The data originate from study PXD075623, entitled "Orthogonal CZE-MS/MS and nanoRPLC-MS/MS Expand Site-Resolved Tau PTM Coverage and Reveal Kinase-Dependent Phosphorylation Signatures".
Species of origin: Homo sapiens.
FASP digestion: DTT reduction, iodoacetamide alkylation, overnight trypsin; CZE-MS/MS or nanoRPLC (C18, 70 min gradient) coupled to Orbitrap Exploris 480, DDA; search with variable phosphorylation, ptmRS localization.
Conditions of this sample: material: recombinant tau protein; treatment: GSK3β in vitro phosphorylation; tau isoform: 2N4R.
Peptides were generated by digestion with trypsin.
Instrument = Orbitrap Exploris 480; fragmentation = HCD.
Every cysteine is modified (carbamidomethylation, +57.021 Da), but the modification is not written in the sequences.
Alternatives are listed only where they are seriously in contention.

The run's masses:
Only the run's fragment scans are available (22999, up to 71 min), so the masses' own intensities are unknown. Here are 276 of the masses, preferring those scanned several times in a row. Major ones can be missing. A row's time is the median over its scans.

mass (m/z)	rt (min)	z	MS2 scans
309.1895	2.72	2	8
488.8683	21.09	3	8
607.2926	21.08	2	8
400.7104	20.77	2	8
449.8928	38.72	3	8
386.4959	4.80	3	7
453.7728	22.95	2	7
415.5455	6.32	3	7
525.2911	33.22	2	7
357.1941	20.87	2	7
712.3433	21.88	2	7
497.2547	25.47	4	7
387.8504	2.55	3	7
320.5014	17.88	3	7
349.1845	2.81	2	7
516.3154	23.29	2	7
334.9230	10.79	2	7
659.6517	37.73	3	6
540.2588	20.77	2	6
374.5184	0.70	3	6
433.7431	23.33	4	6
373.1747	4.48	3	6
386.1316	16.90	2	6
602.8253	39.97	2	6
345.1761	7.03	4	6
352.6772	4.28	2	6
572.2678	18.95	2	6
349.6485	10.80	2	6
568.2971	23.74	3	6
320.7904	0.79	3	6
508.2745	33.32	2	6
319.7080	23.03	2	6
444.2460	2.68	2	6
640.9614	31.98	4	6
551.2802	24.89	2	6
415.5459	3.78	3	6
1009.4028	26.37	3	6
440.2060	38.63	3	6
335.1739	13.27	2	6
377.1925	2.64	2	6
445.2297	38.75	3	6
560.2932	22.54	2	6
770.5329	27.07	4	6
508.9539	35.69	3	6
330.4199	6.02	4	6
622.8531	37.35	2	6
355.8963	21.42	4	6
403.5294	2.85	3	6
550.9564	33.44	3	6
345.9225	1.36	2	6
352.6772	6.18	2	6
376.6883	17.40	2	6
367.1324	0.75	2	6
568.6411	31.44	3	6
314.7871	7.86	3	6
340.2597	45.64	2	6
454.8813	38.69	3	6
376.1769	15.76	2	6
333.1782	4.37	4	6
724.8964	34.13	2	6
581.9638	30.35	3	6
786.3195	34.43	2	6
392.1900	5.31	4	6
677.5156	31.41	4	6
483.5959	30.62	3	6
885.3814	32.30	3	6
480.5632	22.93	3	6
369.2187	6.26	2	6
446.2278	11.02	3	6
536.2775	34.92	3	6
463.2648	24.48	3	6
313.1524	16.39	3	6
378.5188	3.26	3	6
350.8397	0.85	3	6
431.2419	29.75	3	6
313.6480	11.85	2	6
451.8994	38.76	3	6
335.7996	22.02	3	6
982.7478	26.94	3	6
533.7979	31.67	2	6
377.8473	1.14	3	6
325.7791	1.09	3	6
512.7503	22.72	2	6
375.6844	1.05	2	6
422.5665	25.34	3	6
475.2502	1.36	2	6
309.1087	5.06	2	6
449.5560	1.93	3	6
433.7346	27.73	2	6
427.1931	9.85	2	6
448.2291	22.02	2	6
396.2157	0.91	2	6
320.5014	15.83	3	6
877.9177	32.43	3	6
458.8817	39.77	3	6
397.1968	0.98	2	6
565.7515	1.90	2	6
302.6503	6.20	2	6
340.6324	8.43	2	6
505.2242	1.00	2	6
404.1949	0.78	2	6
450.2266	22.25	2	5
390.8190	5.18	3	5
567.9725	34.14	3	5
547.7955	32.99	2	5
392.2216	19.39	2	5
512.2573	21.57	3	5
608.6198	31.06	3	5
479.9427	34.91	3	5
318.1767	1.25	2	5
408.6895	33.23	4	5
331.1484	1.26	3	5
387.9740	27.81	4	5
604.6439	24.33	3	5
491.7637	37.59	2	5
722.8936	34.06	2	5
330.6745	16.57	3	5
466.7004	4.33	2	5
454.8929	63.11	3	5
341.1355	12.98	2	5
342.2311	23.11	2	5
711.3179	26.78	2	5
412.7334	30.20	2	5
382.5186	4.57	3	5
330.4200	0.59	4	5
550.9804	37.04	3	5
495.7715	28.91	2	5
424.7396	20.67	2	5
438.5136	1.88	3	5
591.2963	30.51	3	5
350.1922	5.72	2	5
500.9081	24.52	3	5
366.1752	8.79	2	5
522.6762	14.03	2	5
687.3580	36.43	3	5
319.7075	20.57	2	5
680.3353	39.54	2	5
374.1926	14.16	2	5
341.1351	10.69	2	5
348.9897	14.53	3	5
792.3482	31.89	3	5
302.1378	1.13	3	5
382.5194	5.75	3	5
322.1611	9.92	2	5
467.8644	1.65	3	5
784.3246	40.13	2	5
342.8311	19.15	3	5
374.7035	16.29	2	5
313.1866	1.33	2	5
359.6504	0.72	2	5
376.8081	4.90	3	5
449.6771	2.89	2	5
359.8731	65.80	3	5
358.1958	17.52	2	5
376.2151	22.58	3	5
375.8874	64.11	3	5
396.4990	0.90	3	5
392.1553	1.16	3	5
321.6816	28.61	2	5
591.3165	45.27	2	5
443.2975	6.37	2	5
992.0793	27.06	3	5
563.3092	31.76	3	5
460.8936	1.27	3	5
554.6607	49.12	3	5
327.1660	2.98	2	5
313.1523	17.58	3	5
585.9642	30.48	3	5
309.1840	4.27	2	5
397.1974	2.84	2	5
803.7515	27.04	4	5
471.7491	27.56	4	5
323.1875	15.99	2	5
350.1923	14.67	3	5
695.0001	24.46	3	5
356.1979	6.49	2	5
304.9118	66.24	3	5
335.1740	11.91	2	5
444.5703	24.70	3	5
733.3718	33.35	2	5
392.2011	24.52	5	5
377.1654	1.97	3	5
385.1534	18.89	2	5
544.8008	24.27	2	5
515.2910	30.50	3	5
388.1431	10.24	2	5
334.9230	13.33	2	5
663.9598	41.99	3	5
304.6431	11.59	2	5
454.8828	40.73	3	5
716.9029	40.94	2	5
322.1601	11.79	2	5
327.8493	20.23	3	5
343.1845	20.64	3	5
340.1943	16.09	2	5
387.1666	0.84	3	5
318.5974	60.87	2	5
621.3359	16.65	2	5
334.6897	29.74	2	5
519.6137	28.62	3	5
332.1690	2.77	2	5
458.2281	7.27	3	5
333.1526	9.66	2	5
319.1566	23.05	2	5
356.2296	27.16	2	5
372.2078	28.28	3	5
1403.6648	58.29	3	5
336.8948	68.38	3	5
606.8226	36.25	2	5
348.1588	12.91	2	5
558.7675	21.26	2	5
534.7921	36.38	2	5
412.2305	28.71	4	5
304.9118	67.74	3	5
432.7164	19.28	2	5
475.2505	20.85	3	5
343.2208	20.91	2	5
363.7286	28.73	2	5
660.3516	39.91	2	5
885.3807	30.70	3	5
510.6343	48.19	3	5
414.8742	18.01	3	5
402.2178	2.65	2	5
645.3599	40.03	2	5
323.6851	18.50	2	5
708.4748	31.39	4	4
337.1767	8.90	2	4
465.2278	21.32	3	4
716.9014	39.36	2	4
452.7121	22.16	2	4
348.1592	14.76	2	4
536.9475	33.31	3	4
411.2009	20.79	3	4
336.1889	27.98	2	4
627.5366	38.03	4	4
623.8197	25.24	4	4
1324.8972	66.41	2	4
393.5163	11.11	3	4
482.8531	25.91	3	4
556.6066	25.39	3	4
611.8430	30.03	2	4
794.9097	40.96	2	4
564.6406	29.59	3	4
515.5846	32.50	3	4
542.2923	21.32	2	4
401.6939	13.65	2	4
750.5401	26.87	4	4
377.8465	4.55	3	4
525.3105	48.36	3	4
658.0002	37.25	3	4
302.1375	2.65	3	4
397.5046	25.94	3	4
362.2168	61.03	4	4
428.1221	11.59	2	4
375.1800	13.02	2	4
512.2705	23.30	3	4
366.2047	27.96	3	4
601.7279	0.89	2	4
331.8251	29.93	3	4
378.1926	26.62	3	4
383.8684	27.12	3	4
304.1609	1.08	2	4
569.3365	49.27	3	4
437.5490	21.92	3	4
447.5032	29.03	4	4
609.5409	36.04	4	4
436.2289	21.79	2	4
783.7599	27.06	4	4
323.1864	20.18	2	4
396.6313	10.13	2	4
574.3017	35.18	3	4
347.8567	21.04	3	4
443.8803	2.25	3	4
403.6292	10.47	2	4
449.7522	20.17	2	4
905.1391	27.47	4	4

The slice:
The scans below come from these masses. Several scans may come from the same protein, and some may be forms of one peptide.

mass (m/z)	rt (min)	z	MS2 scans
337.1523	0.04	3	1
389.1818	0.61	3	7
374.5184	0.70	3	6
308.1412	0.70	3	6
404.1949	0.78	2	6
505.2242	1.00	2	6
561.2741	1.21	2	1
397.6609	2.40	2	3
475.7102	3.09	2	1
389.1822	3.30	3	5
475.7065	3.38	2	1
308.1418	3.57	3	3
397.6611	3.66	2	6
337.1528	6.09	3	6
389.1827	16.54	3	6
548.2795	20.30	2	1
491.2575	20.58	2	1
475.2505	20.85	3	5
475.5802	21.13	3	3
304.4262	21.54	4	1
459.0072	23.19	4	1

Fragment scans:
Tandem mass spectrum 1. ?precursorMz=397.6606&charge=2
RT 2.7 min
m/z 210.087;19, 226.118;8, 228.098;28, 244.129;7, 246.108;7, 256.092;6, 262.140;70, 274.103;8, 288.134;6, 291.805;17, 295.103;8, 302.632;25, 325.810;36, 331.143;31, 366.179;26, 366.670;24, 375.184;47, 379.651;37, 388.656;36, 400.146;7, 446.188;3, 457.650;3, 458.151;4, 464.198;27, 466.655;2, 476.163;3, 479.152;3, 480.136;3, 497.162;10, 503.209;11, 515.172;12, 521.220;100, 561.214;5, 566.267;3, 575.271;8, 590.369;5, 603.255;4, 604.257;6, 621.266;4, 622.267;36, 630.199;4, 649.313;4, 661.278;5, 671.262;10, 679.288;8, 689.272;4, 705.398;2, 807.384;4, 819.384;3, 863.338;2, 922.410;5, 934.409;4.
Annotated peaks: [(262.140, "y2+ +DK"), (464.198, "y4+ +SD"), (521.220, "y5+ +G"), (622.267, "y6+ +T"), (679.288, "y7+ +G"), (274.103, "b3+ +DGT"), (244.129, "y2-H2O+"), (446.188, "y4-H2O+"), (503.209, "y5-H2O+"), (604.257, "y6-H2O+"), (302.632, "y6-H2O++"), (661.278, "y7-H2O+"), (331.143, "y7-H2O++"), (256.092, "b3-H2O+"), (400.146, "b5-H2O+"), (515.172, "b6-H2O+"), (630.199, "b7-H2O+"), (246.108, "a3+"), (388.656, "prec-H2O++")]
Top candidate: DGTGSDDK (99%)

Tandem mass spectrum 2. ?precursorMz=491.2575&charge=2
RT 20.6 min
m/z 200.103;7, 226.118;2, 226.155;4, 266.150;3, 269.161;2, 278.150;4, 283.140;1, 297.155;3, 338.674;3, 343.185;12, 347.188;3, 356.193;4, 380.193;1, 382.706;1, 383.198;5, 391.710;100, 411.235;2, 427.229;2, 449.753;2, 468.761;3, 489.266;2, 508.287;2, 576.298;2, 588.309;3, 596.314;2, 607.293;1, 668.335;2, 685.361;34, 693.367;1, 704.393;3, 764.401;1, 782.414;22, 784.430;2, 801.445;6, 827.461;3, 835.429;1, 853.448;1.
Annotated peaks: [(266.150, "y5++"), (588.309, "y6+ +G"), (685.361, "y7+ +P"), (343.185, "y7++"), (782.414, "y8+ +P"), (391.710, "y8++"), (853.448, "y9+ +A"), (427.229, "y9++"), (200.103, "b3+ +GAA"), (297.155, "b4+ +P"), (764.401, "b9+"), (382.706, "b9++"), (668.335, "y7-NH3+"), (383.198, "y8-NH3++"), (269.161, "a4+"), (283.140, "internal PGQ"), (380.193, "internal PPGQ"), (411.235, "internal PGQK"), (508.287, "internal PPGQK"), (596.314, "internal PGQKGQ")]
Top candidate: GAAPPGQKGQA (99%)

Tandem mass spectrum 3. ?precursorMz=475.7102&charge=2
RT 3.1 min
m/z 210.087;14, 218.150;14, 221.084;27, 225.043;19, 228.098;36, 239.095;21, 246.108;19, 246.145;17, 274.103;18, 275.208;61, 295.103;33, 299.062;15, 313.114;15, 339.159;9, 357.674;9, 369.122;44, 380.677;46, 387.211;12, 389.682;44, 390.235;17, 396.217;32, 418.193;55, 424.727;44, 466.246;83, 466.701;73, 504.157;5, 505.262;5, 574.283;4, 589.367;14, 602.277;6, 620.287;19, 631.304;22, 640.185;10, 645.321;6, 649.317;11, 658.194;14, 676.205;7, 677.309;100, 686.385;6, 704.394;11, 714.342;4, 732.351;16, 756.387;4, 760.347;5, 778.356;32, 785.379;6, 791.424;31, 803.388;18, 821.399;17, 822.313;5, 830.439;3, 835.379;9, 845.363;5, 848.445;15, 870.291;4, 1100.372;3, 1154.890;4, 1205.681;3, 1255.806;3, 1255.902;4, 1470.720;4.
Against scan 1, the neutral mass is about 156.10 Da heavier. Shared peaks include that scan's b3+. Moved by the same mass: scan 1's y4+ to 620.287 (y5+ here), y5+ to 677.309 (y6+ here), y6+ to 778.356 (y7+ here), y7+ to 835.379 (y8+ here).
Annotated peaks: [(275.208, "y2+ +KK"), (390.235, "y3+ +D"), (505.262, "y4+ +D"), (620.287, "y5+ +S[Formyl]"), (677.309, "y6+ +G"), (339.159, "y6++"), (778.356, "y7+ +T"), (389.682, "y7++"), (835.379, "y8+ +G"), (418.193, "y8++"), (274.103, "b3+ +DGT"), (676.205, "b7+"), (602.277, "y5-H2O+"), (760.347, "y7-H2O+"), (380.677, "y7-H2O++"), (313.114, "b4-H2O+"), (658.194, "b7-H2O+"), (246.108, "a3+"), (466.701, "prec-H2O++")]
Top candidate: DGTGS[Formyl]DDKK (90%)

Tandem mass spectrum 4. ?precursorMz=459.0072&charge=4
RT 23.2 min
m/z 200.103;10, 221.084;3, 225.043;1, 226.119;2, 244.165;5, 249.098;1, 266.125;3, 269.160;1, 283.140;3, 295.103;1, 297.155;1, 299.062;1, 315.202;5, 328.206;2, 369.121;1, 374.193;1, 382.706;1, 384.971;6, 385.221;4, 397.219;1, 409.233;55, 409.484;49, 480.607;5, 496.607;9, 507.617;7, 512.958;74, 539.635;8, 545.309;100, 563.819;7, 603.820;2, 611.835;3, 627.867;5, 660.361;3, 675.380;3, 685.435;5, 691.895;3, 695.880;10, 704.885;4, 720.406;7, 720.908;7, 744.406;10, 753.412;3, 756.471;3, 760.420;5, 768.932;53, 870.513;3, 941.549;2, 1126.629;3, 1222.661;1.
Against scan 2, this peptide measures about 851.50 Da heavier. Recurring here: scan 2's b3+, b4+ and b9++. Moved by the same mass, divided by the ion's charge: that scan's y5++ to 691.895 (y13++ here), y7++ to 768.932 (y15++ here).
Annotated peaks: [(315.202, "y3+ +PAK"), (685.435, "y6+ +TRI"), (756.471, "y7+ +A"), (870.513, "y8+ +N"), (941.549, "y9+ +A"), (1126.629, "y11+ +GQ"), (563.819, "y11++"), (627.867, "y12++ +K"), (691.895, "y13++ +Q"), (720.406, "y14++ +G"), (480.607, "y14+++"), (768.932, "y15++ +P"), (512.958, "y15+++"), (545.309, "y16+++ +P"), (409.233, "y16++++"), (200.103, "b3+ +GAA"), (297.155, "b4+ +P"), (382.706, "b9++"), (760.420, "y15-NH3++"), (374.193, "b9-NH3++"), (269.160, "a4+"), (283.140, "internal PGQ"), (385.221, "internal KGQA"), (409.484, "y16++++ M+1"), (720.908, "y14++ M+1")]
Top candidate: GAAPPGQKGQANATRIPAK (99%)

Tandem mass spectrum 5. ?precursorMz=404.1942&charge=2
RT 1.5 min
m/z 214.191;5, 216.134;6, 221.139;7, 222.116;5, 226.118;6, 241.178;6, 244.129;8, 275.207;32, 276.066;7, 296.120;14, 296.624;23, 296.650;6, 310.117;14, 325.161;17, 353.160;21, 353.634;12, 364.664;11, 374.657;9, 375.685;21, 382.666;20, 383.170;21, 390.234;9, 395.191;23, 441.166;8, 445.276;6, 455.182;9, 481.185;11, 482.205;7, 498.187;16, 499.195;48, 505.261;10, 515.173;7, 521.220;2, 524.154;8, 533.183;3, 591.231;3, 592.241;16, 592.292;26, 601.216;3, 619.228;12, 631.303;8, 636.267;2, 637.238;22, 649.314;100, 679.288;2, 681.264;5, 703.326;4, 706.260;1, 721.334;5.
Compared with scan 3, the neutral mass is about 143.03 Da lighter. Recurring here: that scan's y2+, y3+ and y4+. Moved by the same mass: scan 3's b7+ to 533.183 (b6+ here).
Annotated peaks: [(275.207, "y2+ +KK"), (390.234, "y3+ +D"), (505.261, "y4+ +D"), (592.292, "y5+ +S"), (296.650, "y5++"), (649.314, "y6+ +G"), (325.161, "y6++"), (375.685, "y7++ +T"), (533.183, "b6+"), (244.129, "y4-H2O++"), (631.303, "y6-H2O+"), (515.173, "b6-H2O+"), (395.191, "prec-H2O++")]
Top candidate: GTGSDDKK (99%)

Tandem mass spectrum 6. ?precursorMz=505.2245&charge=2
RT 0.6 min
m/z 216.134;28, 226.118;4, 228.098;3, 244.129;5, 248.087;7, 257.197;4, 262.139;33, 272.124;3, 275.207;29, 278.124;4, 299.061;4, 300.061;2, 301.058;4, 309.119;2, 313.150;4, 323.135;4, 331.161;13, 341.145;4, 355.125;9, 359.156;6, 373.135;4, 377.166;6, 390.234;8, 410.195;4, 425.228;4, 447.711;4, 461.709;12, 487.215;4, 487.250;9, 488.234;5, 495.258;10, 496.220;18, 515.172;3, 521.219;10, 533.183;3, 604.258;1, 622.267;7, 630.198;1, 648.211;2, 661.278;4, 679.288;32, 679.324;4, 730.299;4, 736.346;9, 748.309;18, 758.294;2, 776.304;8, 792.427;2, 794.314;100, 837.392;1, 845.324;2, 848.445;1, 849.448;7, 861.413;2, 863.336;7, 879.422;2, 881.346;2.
Against scan 1, the neutral mass is about 215.13 Da heavier. The peaks in common include that scan's y2+, y5+, y6+ and y7+.
Annotated peaks: [(262.139, "y2+ +DK"), (377.166, "y3+ +D"), (521.219, "y5+ +GS"), (622.267, "y6+ +T"), (679.288, "y7+ +G"), (794.314, "y8+ +D"), (461.709, "y9++ +K"), (216.134, "b2+ +SK"), (331.161, "b3+ +D"), (748.309, "b8+"), (863.336, "b9+ +D"), (244.129, "y2-H2O+"), (359.156, "y3-H2O+"), (604.258, "y6-H2O+"), (661.278, "y7-H2O+"), (776.304, "y8-H2O+"), (313.150, "b3-H2O+"), (730.299, "b8-H2O+"), (845.324, "b9-H2O+"), (496.220, "prec-H2O++")]
Top candidate: SKDGTGSDDK (99%)

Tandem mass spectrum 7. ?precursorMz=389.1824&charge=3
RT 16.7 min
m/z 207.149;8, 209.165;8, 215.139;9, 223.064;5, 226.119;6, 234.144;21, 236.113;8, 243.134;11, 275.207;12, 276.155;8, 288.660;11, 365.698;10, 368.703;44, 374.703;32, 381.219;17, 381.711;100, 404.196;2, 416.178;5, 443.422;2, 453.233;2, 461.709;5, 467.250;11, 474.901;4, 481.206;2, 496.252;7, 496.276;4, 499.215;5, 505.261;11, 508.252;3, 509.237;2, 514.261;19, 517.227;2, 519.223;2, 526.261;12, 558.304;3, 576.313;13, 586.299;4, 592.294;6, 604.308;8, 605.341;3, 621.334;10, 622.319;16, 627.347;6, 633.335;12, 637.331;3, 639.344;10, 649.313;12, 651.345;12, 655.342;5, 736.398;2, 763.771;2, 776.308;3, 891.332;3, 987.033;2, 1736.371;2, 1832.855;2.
Annotated peaks: [(275.207, "y2+ +KK"), (505.261, "y4+ +DD"), (592.294, "y5+ +S"), (649.313, "y6+ +G"), (404.196, "y8++ +GT"), (461.709, "y9++ +D"), (416.178, "b4+"), (517.227, "b5+ +T"), (776.308, "b8+ +GSD"), (891.332, "b9+ +D"), (226.119, "b2-H2O+"), (499.215, "b5-H2O+")]
Top candidate: [Formyl]-SKDGTGSDDKK (25%); else S[Formyl]KDGTGSDDKK (10%)

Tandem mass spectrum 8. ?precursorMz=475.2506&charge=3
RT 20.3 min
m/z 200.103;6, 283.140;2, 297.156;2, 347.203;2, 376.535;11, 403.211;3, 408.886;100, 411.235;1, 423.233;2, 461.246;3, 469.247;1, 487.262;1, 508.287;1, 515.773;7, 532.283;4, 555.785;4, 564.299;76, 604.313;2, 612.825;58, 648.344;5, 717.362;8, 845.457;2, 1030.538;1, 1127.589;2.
Compared with scan 4, the neutral mass is about 409.27 Da lighter. Shared peaks include that scan's b3+ and b4+. Moved by the same mass, divided by the ion's charge: that scan's y7+ to 347.203 (y3+ here), y8+ to 461.246 (y4+ here), y9+ to 532.283 (y5+ here), y11+ to 717.362 (y7+ here), y12++ to 423.233 (y8++ here).
Annotated peaks: [(347.203, "y3+ +ATR"), (461.246, "y4+ +N"), (532.283, "y5+ +A"), (717.362, "y7+ +GQ"), (845.457, "y8+ +K"), (423.233, "y8++"), (487.262, "y9++ +Q"), (1030.538, "y10+ +G"), (515.773, "y10++"), (1127.589, "y11+ +P"), (564.299, "y11++"), (612.825, "y12++ +P"), (408.886, "y12+++"), (648.344, "y13++ +A"), (200.103, "b3+ +GAA"), (297.156, "b4+ +P"), (555.785, "y11-NH3++"), (604.313, "y12-NH3++"), (469.247, "prec-H2O+++"), (283.140, "internal PGQ"), (411.235, "internal PGQK"), (508.287, "internal PPGQK")]
Top candidate: GAAPPGQKGQANATR (99%)

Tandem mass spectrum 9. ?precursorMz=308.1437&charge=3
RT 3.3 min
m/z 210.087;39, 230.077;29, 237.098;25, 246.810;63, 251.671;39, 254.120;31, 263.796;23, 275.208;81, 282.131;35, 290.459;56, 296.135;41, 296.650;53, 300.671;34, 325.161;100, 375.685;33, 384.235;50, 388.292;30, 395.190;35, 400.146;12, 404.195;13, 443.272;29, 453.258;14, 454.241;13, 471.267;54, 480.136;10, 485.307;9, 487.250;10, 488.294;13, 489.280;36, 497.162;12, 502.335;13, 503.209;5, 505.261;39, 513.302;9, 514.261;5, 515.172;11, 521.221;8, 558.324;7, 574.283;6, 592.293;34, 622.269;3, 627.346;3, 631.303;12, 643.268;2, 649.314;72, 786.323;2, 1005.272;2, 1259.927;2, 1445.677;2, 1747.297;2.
Compared with scan 3, this peptide measures about 28.00 Da lighter. Recurring here: that scan's y2+ and y4+. Moved by the same mass, divided by the ion's charge: scan 3's y5+ to 592.293, y6+ to 649.314, y6++ to 325.161, y7++ to 375.685, y8++ to 404.195.
Annotated peaks: [(275.208, "y2+ +KK"), (505.261, "y4+ +DD"), (592.293, "y5+ +S"), (296.650, "y5++"), (649.314, "y6+ +G"), (325.161, "y6++"), (375.685, "y7++ +T"), (404.195, "y8++ +G"), (487.250, "y4-H2O+"), (574.283, "y5-H2O+"), (631.303, "y6-H2O+"), (395.190, "y8-H2O++"), (400.146, "b5-H2O+"), (515.172, "b6-H2O+")]
Top candidate: DGTGSDDKK (99%)

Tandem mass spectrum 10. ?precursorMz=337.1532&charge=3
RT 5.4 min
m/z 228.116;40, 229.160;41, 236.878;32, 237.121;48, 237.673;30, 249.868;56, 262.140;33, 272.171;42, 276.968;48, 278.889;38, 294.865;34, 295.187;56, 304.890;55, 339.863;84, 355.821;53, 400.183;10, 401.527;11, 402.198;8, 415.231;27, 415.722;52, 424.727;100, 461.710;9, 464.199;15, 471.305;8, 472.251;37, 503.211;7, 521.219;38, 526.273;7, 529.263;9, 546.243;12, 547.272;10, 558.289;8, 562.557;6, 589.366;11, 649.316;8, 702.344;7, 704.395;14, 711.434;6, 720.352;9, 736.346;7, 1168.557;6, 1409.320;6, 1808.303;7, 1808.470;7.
The same neutral mass as scan 6, in a different charge state, but 5 min later. Recurring here: scan 6's y2+, y5+ and y9++.
Annotated peaks: [(262.140, "y2+ +DK"), (464.199, "y4+ +SD"), (521.219, "y5+ +G"), (461.710, "y9++"), (503.211, "y5-H2O+")]
Top candidate: SKDGTGSDDK (90%)

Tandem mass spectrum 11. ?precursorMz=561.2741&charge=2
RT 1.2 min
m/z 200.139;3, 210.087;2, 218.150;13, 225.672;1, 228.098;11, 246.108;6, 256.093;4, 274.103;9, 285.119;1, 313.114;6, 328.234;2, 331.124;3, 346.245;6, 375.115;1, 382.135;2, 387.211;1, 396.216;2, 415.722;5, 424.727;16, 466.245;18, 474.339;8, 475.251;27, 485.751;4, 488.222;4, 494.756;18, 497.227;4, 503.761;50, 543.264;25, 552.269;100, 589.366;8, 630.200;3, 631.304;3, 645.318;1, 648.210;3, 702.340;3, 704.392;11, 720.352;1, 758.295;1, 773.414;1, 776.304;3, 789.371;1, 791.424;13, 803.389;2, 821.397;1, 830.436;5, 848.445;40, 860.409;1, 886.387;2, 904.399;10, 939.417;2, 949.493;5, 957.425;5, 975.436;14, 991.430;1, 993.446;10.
Against scan 9, the neutral mass is about 199.12 Da heavier. Moved by the same mass, divided by the ion's charge: scan 9's y2+ to 474.339 (y4+ here), y4+ to 704.392 (y6+ here), y5+ to 791.424 (y7+ here), y5++ to 396.216 (y7++ here), y6+ to 848.445 (y8+ here).
Annotated peaks: [(218.150, "y2+ +AK"), (346.245, "y3+ +K"), (474.339, "y4+ +K"), (589.366, "y5+ +D"), (704.392, "y6+ +D"), (791.424, "y7+ +S"), (396.216, "y7++"), (848.445, "y8+ +G"), (424.727, "y8++"), (949.493, "y9+ +T"), (475.251, "y9++"), (503.761, "y10++ +G"), (274.103, "b3+ +DGT"), (331.124, "b4+ +G"), (648.210, "b7+ +SDD"), (776.304, "b8+ +K"), (904.399, "b9+ +K"), (975.436, "b10+ +A"), (488.222, "b10++"), (200.139, "y2-H2O+"), (328.234, "y3-H2O+"), (773.414, "y7-H2O+"), (387.211, "y7-H2O++"), (830.436, "y8-H2O+"), (415.722, "y8-H2O++"), (466.245, "y9-H2O++"), (494.756, "y10-H2O++"), (256.093, "b3-H2O+"), (313.114, "b4-H2O+"), (630.200, "b7-H2O+"), (758.295, "b8-H2O+"), (886.387, "b9-H2O+"), (957.425, "b10-H2O+"), (246.108, "a3+"), (552.269, "prec-H2O++"), (375.115, "internal GSDD")]
Top candidate: DGTGSDDKKAK (99%)

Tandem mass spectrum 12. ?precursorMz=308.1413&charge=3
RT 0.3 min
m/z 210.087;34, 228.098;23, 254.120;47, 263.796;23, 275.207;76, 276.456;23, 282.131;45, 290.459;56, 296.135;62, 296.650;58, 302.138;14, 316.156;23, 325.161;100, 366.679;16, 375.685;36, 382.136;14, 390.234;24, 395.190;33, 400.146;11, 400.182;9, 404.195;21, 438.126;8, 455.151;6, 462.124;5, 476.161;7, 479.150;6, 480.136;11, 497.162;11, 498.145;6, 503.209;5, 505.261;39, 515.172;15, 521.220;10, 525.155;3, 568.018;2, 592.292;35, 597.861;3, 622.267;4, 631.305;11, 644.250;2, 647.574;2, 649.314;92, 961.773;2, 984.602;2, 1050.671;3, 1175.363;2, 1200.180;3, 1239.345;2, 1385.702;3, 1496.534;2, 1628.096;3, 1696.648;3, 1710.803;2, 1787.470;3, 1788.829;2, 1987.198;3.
The same precursor as scan 9, but 3 min earlier. Recurring here: that scan's y2+, y4+, y5+, y5++, y6+, y6++, y7++ and y8++.
Annotated peaks: [(275.207, "y2+ +KK"), (390.234, "y3+ +D"), (505.261, "y4+ +D"), (592.292, "y5+ +S"), (296.650, "y5++"), (649.314, "y6+ +G"), (325.161, "y6++"), (375.685, "y7++ +T"), (404.195, "y8++ +G"), (631.305, "y6-H2O+"), (316.156, "y6-H2O++"), (366.679, "y7-H2O++"), (395.190, "y8-H2O++"), (400.146, "b5-H2O+"), (515.172, "b6-H2O+"), (302.138, "prec-H2O+++")]
Top candidate: DGTGSDDKK (99%)

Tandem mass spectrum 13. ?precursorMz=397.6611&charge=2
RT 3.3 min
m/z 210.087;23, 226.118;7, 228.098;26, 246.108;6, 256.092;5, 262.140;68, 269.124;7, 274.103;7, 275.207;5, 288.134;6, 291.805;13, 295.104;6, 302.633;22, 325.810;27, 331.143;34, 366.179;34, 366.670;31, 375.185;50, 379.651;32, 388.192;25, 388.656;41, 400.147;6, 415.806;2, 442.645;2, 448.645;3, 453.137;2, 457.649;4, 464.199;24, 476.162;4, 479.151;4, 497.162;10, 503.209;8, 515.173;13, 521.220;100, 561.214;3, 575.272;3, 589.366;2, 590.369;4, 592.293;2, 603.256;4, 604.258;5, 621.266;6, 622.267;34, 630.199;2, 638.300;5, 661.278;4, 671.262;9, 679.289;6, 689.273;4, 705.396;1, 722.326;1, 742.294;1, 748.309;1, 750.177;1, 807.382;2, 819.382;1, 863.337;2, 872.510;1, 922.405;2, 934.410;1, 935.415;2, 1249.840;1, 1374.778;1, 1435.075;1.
The same precursor as scan 1. The peaks in common include scan 1's b3+, y2+, y4+, y5+, y6+ and y7+.
Annotated peaks: [(262.140, "y2+ +DK"), (464.199, "y4+ +SD"), (521.220, "y5+ +G"), (622.267, "y6+ +T"), (679.289, "y7+ +G"), (274.103, "b3+ +DGT"), (503.209, "y5-H2O+"), (604.258, "y6-H2O+"), (302.633, "y6-H2O++"), (661.278, "y7-H2O+"), (331.143, "y7-H2O++"), (256.092, "b3-H2O+"), (400.147, "b5-H2O+"), (515.173, "b6-H2O+"), (630.199, "b7-H2O+"), (246.108, "a3+"), (388.656, "prec-H2O++")]
Top candidate: DGTGSDDK (99%)

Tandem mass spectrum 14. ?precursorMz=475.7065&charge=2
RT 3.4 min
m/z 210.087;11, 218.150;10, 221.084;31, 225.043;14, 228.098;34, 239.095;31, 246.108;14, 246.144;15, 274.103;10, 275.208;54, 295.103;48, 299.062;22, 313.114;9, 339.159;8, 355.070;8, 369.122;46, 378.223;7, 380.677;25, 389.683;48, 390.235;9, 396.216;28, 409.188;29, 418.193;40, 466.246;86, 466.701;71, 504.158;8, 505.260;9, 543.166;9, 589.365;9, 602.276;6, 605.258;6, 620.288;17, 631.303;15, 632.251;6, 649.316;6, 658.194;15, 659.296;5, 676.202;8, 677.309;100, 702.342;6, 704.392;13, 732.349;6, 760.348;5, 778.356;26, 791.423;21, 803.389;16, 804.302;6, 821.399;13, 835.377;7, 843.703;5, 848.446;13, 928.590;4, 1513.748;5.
The same precursor as scan 3 and at about the same time. Recurring here: scan 3's y4+, y5+, y6+, y6++, y7+, y7++, y8+ and y8++.
Annotated peaks: [(275.208, "y2+ +KK"), (390.235, "y3+ +D"), (505.260, "y4+ +D"), (620.288, "y5+ +S[Formyl]"), (677.309, "y6+ +G"), (339.159, "y6++"), (778.356, "y7+ +T"), (389.683, "y7++"), (835.377, "y8+ +G"), (418.193, "y8++"), (274.103, "b3+ +DGT"), (676.202, "b7+"), (804.302, "b8+ +K"), (602.276, "y5-H2O+"), (659.296, "y6-H2O+"), (760.348, "y7-H2O+"), (380.677, "y7-H2O++"), (409.188, "y8-H2O++"), (313.114, "b4-H2O+"), (543.166, "b6-H2O+"), (658.194, "b7-H2O+"), (246.108, "a3+"), (466.701, "prec-H2O++")]
Top candidate: DGTGS[Formyl]DDKK (90%)

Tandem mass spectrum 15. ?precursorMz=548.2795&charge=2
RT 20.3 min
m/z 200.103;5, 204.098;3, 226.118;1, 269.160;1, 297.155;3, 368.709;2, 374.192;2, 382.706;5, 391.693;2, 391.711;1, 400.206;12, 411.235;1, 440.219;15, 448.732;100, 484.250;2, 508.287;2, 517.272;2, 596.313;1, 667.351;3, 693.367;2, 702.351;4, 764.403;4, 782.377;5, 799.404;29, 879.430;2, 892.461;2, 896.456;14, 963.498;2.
Against scan 2, the neutral mass is about 114.04 Da heavier. Recurring here: that scan's b3+, b4+, b9+ and b9++. Moved by the same mass, divided by the ion's charge: scan 2's y6+ to 702.351 (y7+ here), y7+ to 799.404 (y8+ here), y7++ to 400.206 (y8++ here), y8+ to 896.456 (y9+ here), y8++ to 448.732 (y9++ here).
Annotated peaks: [(204.098, "y2+ +AN"), (517.272, "y5+ +KGQ"), (702.351, "y7+ +GQ"), (799.404, "y8+ +P"), (400.206, "y8++"), (896.456, "y9+ +P"), (448.732, "y9++"), (484.250, "y10++ +A"), (200.103, "b3+ +GAA"), (297.155, "b4+ +P"), (764.403, "b9+"), (382.706, "b9++"), (892.461, "b10+ +Q"), (963.498, "b11+ +A"), (782.377, "y8-NH3+"), (391.693, "y8-NH3++"), (879.430, "y9-NH3+"), (440.219, "y9-NH3++"), (374.192, "b9-NH3++"), (269.160, "a4+"), (411.235, "internal PGQK"), (508.287, "internal PPGQK"), (596.313, "internal PGQKGQ")]
Top candidate: GAAPPGQKGQAN (99%)

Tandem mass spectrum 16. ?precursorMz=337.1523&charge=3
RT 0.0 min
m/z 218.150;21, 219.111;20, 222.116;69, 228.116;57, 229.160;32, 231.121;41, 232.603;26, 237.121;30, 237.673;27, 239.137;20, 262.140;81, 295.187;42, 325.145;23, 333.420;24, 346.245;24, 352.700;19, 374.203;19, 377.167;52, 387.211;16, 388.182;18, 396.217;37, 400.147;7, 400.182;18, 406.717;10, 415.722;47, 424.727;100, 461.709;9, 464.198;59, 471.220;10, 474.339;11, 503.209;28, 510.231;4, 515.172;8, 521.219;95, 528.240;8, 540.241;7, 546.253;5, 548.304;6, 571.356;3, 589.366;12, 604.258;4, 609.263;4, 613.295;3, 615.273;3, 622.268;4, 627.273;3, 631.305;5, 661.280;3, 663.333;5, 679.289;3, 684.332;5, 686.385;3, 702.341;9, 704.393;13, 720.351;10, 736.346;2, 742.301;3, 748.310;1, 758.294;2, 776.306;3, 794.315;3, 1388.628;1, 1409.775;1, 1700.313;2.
The same neutral mass as scan 6, at another charge. Shared peaks include that scan's b8+, y2+, y3+, y5+, y6+, y7+, y8+ and y9++.
Annotated peaks: [(262.140, "y2+ +DK"), (377.167, "y3+ +D"), (464.198, "y4+ +S"), (232.603, "y4++"), (521.219, "y5+ +G"), (622.268, "y6+ +T"), (679.289, "y7+ +G"), (794.315, "y8+ +D"), (461.709, "y9++ +K"), (388.182, "b4+"), (546.253, "b6+ +TG"), (748.310, "b8+ +SD"), (503.209, "y5-H2O+"), (604.258, "y6-H2O+"), (661.280, "y7-H2O+"), (776.306, "y8-H2O+"), (471.220, "b5-H2O+"), (528.240, "b6-H2O+"), (615.273, "b7-H2O+")]
Top candidate: SKDGTGSDDK (99%)

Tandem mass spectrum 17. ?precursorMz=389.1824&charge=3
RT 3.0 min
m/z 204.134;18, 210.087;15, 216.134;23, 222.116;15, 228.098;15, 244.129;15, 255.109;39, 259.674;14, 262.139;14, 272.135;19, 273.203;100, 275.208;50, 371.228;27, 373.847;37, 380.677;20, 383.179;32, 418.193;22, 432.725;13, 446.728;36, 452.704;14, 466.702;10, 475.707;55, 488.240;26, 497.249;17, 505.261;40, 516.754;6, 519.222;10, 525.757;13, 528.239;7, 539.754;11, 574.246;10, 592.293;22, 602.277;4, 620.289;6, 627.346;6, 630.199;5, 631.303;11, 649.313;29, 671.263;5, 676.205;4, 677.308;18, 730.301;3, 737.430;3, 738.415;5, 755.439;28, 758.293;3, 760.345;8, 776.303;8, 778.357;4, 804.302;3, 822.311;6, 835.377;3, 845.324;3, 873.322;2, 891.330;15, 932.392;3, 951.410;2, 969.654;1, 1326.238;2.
Against scan 3, this peptide measures about 215.12 Da heavier. Shared peaks include scan 3's y2+, y4+, y7+, y8+ and y8++. Moved by the same mass: that scan's b7+ to 891.330 (b9+ here).
Annotated peaks: [(275.208, "y2+ +KK"), (505.261, "y4+ +DD"), (592.293, "y5+ +S"), (649.313, "y6+ +G"), (778.357, "y7+ +T[Formyl]"), (835.377, "y8+ +G"), (418.193, "y8++"), (475.707, "y9++ +D"), (539.754, "y10++ +K"), (216.134, "b2+ +SK"), (574.246, "b6+"), (776.303, "b8+ +SD"), (891.330, "b9+ +D"), (488.240, "y4-NH3+"), (244.129, "y4-H2O++"), (631.303, "y6-H2O+"), (760.345, "y7-H2O+"), (380.677, "y7-H2O++"), (932.392, "y9-H2O+"), (466.702, "y9-H2O++"), (758.293, "b8-H2O+"), (873.322, "b9-H2O+"), (383.179, "prec-H2O+++")]
Top candidate: SKDGT[Formyl]GSDDKK (55%); else SKDGTGS[Formyl]DDKK (35%)

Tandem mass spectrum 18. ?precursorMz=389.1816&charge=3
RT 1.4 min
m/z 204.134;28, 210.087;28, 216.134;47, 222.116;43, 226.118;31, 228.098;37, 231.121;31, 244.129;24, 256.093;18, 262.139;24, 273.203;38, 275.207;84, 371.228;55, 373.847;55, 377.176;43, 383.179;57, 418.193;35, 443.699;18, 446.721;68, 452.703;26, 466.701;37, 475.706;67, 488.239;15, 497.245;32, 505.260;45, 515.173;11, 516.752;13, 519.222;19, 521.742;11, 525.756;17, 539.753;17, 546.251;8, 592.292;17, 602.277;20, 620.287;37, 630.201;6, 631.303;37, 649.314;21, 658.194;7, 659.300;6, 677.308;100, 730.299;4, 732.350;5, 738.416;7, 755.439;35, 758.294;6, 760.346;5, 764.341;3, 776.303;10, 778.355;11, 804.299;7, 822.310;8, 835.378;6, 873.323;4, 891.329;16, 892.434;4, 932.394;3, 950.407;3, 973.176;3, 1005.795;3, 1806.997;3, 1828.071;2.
Relative to scan 3, this peptide measures about 215.12 Da heavier. Shared peaks include that scan's y2+, y4+, y5+, y6+, y7+, y8+ and y8++. Moved by the same mass: scan 3's b7+ to 891.329 (b9+ here).
Annotated peaks: [(275.207, "y2+ +KK"), (505.260, "y4+ +DD"), (620.287, "y5+ +S[Formyl]"), (677.308, "y6+ +G"), (778.355, "y7+ +T"), (835.378, "y8+ +G"), (418.193, "y8++"), (950.407, "y9+ +D"), (475.706, "y9++"), (539.753, "y10++ +K"), (216.134, "b2+ +SK"), (546.251, "b6+"), (776.303, "b8+ +S[Formyl]D"), (891.329, "b9+ +D"), (488.239, "y4-NH3+"), (244.129, "y4-H2O++"), (602.277, "y5-H2O+"), (659.300, "y6-H2O+"), (760.346, "y7-H2O+"), (932.394, "y9-H2O+"), (466.701, "y9-H2O++"), (758.294, "b8-H2O+"), (873.323, "b9-H2O+"), (383.179, "prec-H2O+++")]
Top candidate: SKDGTGS[Formyl]DDKK (90%)

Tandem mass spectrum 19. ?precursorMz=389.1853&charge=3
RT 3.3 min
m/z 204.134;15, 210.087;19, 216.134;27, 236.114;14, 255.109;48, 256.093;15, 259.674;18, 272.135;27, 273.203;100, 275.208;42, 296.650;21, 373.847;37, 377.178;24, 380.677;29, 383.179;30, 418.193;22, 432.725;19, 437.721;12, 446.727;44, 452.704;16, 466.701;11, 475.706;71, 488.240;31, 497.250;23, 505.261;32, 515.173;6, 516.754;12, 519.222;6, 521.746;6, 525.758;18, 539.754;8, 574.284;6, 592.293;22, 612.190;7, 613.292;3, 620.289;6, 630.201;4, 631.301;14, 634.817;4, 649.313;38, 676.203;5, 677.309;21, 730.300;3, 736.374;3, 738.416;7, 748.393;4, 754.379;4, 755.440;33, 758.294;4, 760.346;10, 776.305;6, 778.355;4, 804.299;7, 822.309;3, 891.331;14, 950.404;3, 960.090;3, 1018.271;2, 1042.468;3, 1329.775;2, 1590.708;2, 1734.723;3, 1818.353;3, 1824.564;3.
Same precursor as scan 18, but 2 min later. A modification may sit on another residue here, which would move the fragments between the two sites. Recurring here: that scan's b9+, y2+, y4+, y7+, y8++, y9+, y9++ and y10++.
Annotated peaks: [(275.208, "y2+ +KK"), (505.261, "y4+ +DD"), (592.293, "y5+ +S"), (296.650, "y5++"), (649.313, "y6+ +G"), (778.355, "y7+ +T[Formyl]"), (418.193, "y8++ +G"), (950.404, "y9+ +D"), (475.706, "y9++"), (539.754, "y10++ +K"), (216.134, "b2+ +SK"), (776.305, "b8+"), (891.331, "b9+ +D"), (488.240, "y4-NH3+"), (574.284, "y5-H2O+"), (631.301, "y6-H2O+"), (760.346, "y7-H2O+"), (380.677, "y7-H2O++"), (466.701, "y9-H2O++"), (758.294, "b8-H2O+"), (383.179, "prec-H2O+++")]
Top candidate: SKDGT[Formyl]GSDDKK (90%)

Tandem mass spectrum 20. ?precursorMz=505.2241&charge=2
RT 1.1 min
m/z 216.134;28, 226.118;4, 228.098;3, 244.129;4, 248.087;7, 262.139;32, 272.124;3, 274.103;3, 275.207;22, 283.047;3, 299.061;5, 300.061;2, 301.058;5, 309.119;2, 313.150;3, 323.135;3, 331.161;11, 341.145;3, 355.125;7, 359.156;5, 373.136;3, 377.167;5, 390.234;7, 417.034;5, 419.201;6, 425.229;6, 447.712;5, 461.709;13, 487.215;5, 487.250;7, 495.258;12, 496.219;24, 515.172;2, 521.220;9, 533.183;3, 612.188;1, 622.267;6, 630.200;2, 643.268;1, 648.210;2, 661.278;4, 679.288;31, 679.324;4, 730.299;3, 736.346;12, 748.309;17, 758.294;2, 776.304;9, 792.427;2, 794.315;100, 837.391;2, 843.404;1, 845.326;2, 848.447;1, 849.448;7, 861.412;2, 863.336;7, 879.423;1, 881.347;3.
The same precursor as scan 6. Recurring here: that scan's b9+, y2+, y3+, y5+, y6+, y7+, y8+ and y9++.
Annotated peaks: [(262.139, "y2+ +DK"), (377.167, "y3+ +D"), (521.220, "y5+ +GS"), (622.267, "y6+ +T"), (679.288, "y7+ +G"), (794.315, "y8+ +D"), (461.709, "y9++ +K"), (216.134, "b2+ +SK"), (331.161, "b3+ +D"), (748.309, "b8+"), (863.336, "b9+ +D"), (244.129, "y2-H2O+"), (359.156, "y3-H2O+"), (661.278, "y7-H2O+"), (776.304, "y8-H2O+"), (313.150, "b3-H2O+"), (730.299, "b8-H2O+"), (845.326, "b9-H2O+"), (496.219, "prec-H2O++"), (274.103, "internal DGT")]
Top candidate: SKDGTGSDDK (99%)

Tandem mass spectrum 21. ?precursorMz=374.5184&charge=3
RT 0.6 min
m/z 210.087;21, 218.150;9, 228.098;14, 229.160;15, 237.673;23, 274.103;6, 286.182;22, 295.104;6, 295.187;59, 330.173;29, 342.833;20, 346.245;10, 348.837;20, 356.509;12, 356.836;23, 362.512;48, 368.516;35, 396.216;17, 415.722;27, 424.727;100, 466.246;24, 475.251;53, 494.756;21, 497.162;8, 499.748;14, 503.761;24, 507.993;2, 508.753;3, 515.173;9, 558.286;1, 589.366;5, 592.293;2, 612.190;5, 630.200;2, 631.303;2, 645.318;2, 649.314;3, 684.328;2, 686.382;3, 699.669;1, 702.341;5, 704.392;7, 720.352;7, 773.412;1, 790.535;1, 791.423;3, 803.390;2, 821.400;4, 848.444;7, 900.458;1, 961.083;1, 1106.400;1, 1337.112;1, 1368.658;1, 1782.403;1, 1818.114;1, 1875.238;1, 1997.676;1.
Same neutral mass as scan 11, in a different charge state. The peaks in common include scan 11's y5+, y6+, y7+, y7++, y8+, y8++, y9++ and y10++.
Annotated peaks: [(218.150, "y2+ +AK"), (346.245, "y3+ +K"), (237.673, "y4++ +K"), (589.366, "y5+ +D"), (295.187, "y5++"), (704.392, "y6+ +D"), (791.423, "y7+ +S"), (396.216, "y7++"), (848.444, "y8+ +G"), (424.727, "y8++"), (475.251, "y9++ +T"), (503.761, "y10++ +G"), (274.103, "b3+ +DGT"), (229.160, "y4-NH3++"), (286.182, "y5-H2O++"), (686.382, "y6-H2O+"), (773.412, "y7-H2O+"), (415.722, "y8-H2O++"), (466.246, "y9-H2O++"), (494.756, "y10-H2O++"), (515.173, "b6-H2O+"), (630.200, "b7-H2O+"), (368.516, "prec-H2O+++")]
Top candidate: DGTGSDDKKAK (99%)

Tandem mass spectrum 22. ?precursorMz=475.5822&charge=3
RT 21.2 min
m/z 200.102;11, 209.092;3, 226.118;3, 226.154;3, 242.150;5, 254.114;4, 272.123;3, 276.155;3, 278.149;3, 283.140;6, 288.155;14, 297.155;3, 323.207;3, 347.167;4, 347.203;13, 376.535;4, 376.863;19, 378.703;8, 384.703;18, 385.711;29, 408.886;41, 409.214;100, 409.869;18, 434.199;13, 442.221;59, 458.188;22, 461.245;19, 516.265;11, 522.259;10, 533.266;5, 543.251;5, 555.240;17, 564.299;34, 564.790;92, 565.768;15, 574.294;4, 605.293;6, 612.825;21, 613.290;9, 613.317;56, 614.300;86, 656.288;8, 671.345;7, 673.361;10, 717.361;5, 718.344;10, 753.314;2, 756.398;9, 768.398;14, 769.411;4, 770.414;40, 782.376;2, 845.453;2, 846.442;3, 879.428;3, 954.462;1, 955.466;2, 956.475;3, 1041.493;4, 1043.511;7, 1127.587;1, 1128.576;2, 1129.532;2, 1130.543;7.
Relative to scan 8, this peptide measures about 0.99 Da heavier. Shared peaks include scan 8's b3+, b4+ and y3+. Moved by the same mass, divided by the ion's charge: scan 8's y5+ to 533.266, y7+ to 718.344, y8+ to 846.442, y10++ to 516.265, y11+ to 1128.576.
Annotated peaks: [(347.203, "y3+ +ATR"), (533.266, "y5+ +AN[Deamidated]"), (718.344, "y7+ +GQ"), (846.442, "y8+ +K"), (516.265, "y10++ +GQ"), (1128.576, "y11+ +P"), (564.790, "y11++"), (613.317, "y12++ +P"), (409.214, "y12+++"), (200.102, "b3+ +GAA"), (297.155, "b4+ +P"), (283.140, "internal PGQ")]
Top candidate: GAAPPGQKGQAN[Deamidated]ATR (75%); else GAAPPGQKGQ[Deamidated]ANATR (10%); else GAAPPGQ[Deamidated]KGQANATR (5%)

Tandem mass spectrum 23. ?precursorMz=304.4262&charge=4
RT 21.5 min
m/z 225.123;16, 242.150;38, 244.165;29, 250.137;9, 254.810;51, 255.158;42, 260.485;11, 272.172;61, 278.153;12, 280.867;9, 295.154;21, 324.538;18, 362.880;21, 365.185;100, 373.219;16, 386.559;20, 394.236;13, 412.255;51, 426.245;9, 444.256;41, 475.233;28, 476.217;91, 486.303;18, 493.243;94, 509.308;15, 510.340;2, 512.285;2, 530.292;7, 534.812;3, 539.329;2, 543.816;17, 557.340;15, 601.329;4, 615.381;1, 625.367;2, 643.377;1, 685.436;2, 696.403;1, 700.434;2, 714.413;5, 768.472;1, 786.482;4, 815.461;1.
Annotated peaks: [(272.172, "y2+ +PR"), (373.219, "y3+ +T"), (444.256, "y4+ +A"), (557.340, "y5+ +I"), (685.436, "y6+ +K"), (786.482, "y7+ +T"), (486.303, "y9++ +GK"), (324.538, "y9+++"), (543.816, "y10++ +D"), (362.880, "y10+++"), (386.559, "y11+++ +A"), (426.245, "y4-H2O+"), (539.329, "y5-H2O+"), (768.472, "y7-H2O+"), (534.812, "y10-H2O++")]
Top candidate: GADGKTKIATPR (99%)

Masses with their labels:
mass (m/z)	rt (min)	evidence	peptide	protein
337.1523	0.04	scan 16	SKDGTGSDDK	MAPT
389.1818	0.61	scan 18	SKDGTGS[Formyl]DDKK	MAPT
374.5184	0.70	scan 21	DGTGSDDKKAK	MAPT
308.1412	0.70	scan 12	DGTGSDDKK	MAPT
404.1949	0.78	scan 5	GTGSDDKK	MAPT
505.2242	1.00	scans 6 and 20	SKDGTGSDDK	MAPT
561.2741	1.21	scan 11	DGTGSDDKKAK	MAPT
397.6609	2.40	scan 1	DGTGSDDK	MAPT
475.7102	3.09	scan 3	DGTGS[Formyl]DDKK	MAPT
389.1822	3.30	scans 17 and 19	SKDGT[Formyl]GSDDKK	MAPT
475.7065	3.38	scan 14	DGTGS[Formyl]DDKK	MAPT
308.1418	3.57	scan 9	DGTGSDDKK	MAPT
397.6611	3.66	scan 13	DGTGSDDK	MAPT
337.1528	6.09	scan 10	SKDGTGSDDK	MAPT
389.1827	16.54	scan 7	[Formyl]-SKDGTGSDDKK (only a guess)	MAPT, if the peptide is right
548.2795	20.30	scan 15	GAAPPGQKGQAN	MAPT
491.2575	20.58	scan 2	GAAPPGQKGQA	MAPT
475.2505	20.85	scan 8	GAAPPGQKGQANATR	MAPT
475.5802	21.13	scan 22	GAAPPGQKGQAN[Deamidated]ATR (site uncertain)	MAPT
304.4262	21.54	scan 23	GADGKTKIATPR	MAPT
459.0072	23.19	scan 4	GAAPPGQKGQANATRIPAK	MAPT

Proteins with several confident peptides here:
- Scans 1, 2, 3, 4, 5, 6, 8, 9, 10, 11, 12, 13, 14, 15, 16, 17, 18, 19, 20, 21, 22 and 23: 11 peptides of Microtubule-associated protein tau (MAPT, P10636). These scans cover residues 382-394 and 461-491 of its 758 residues. Scan 7 may belong here too.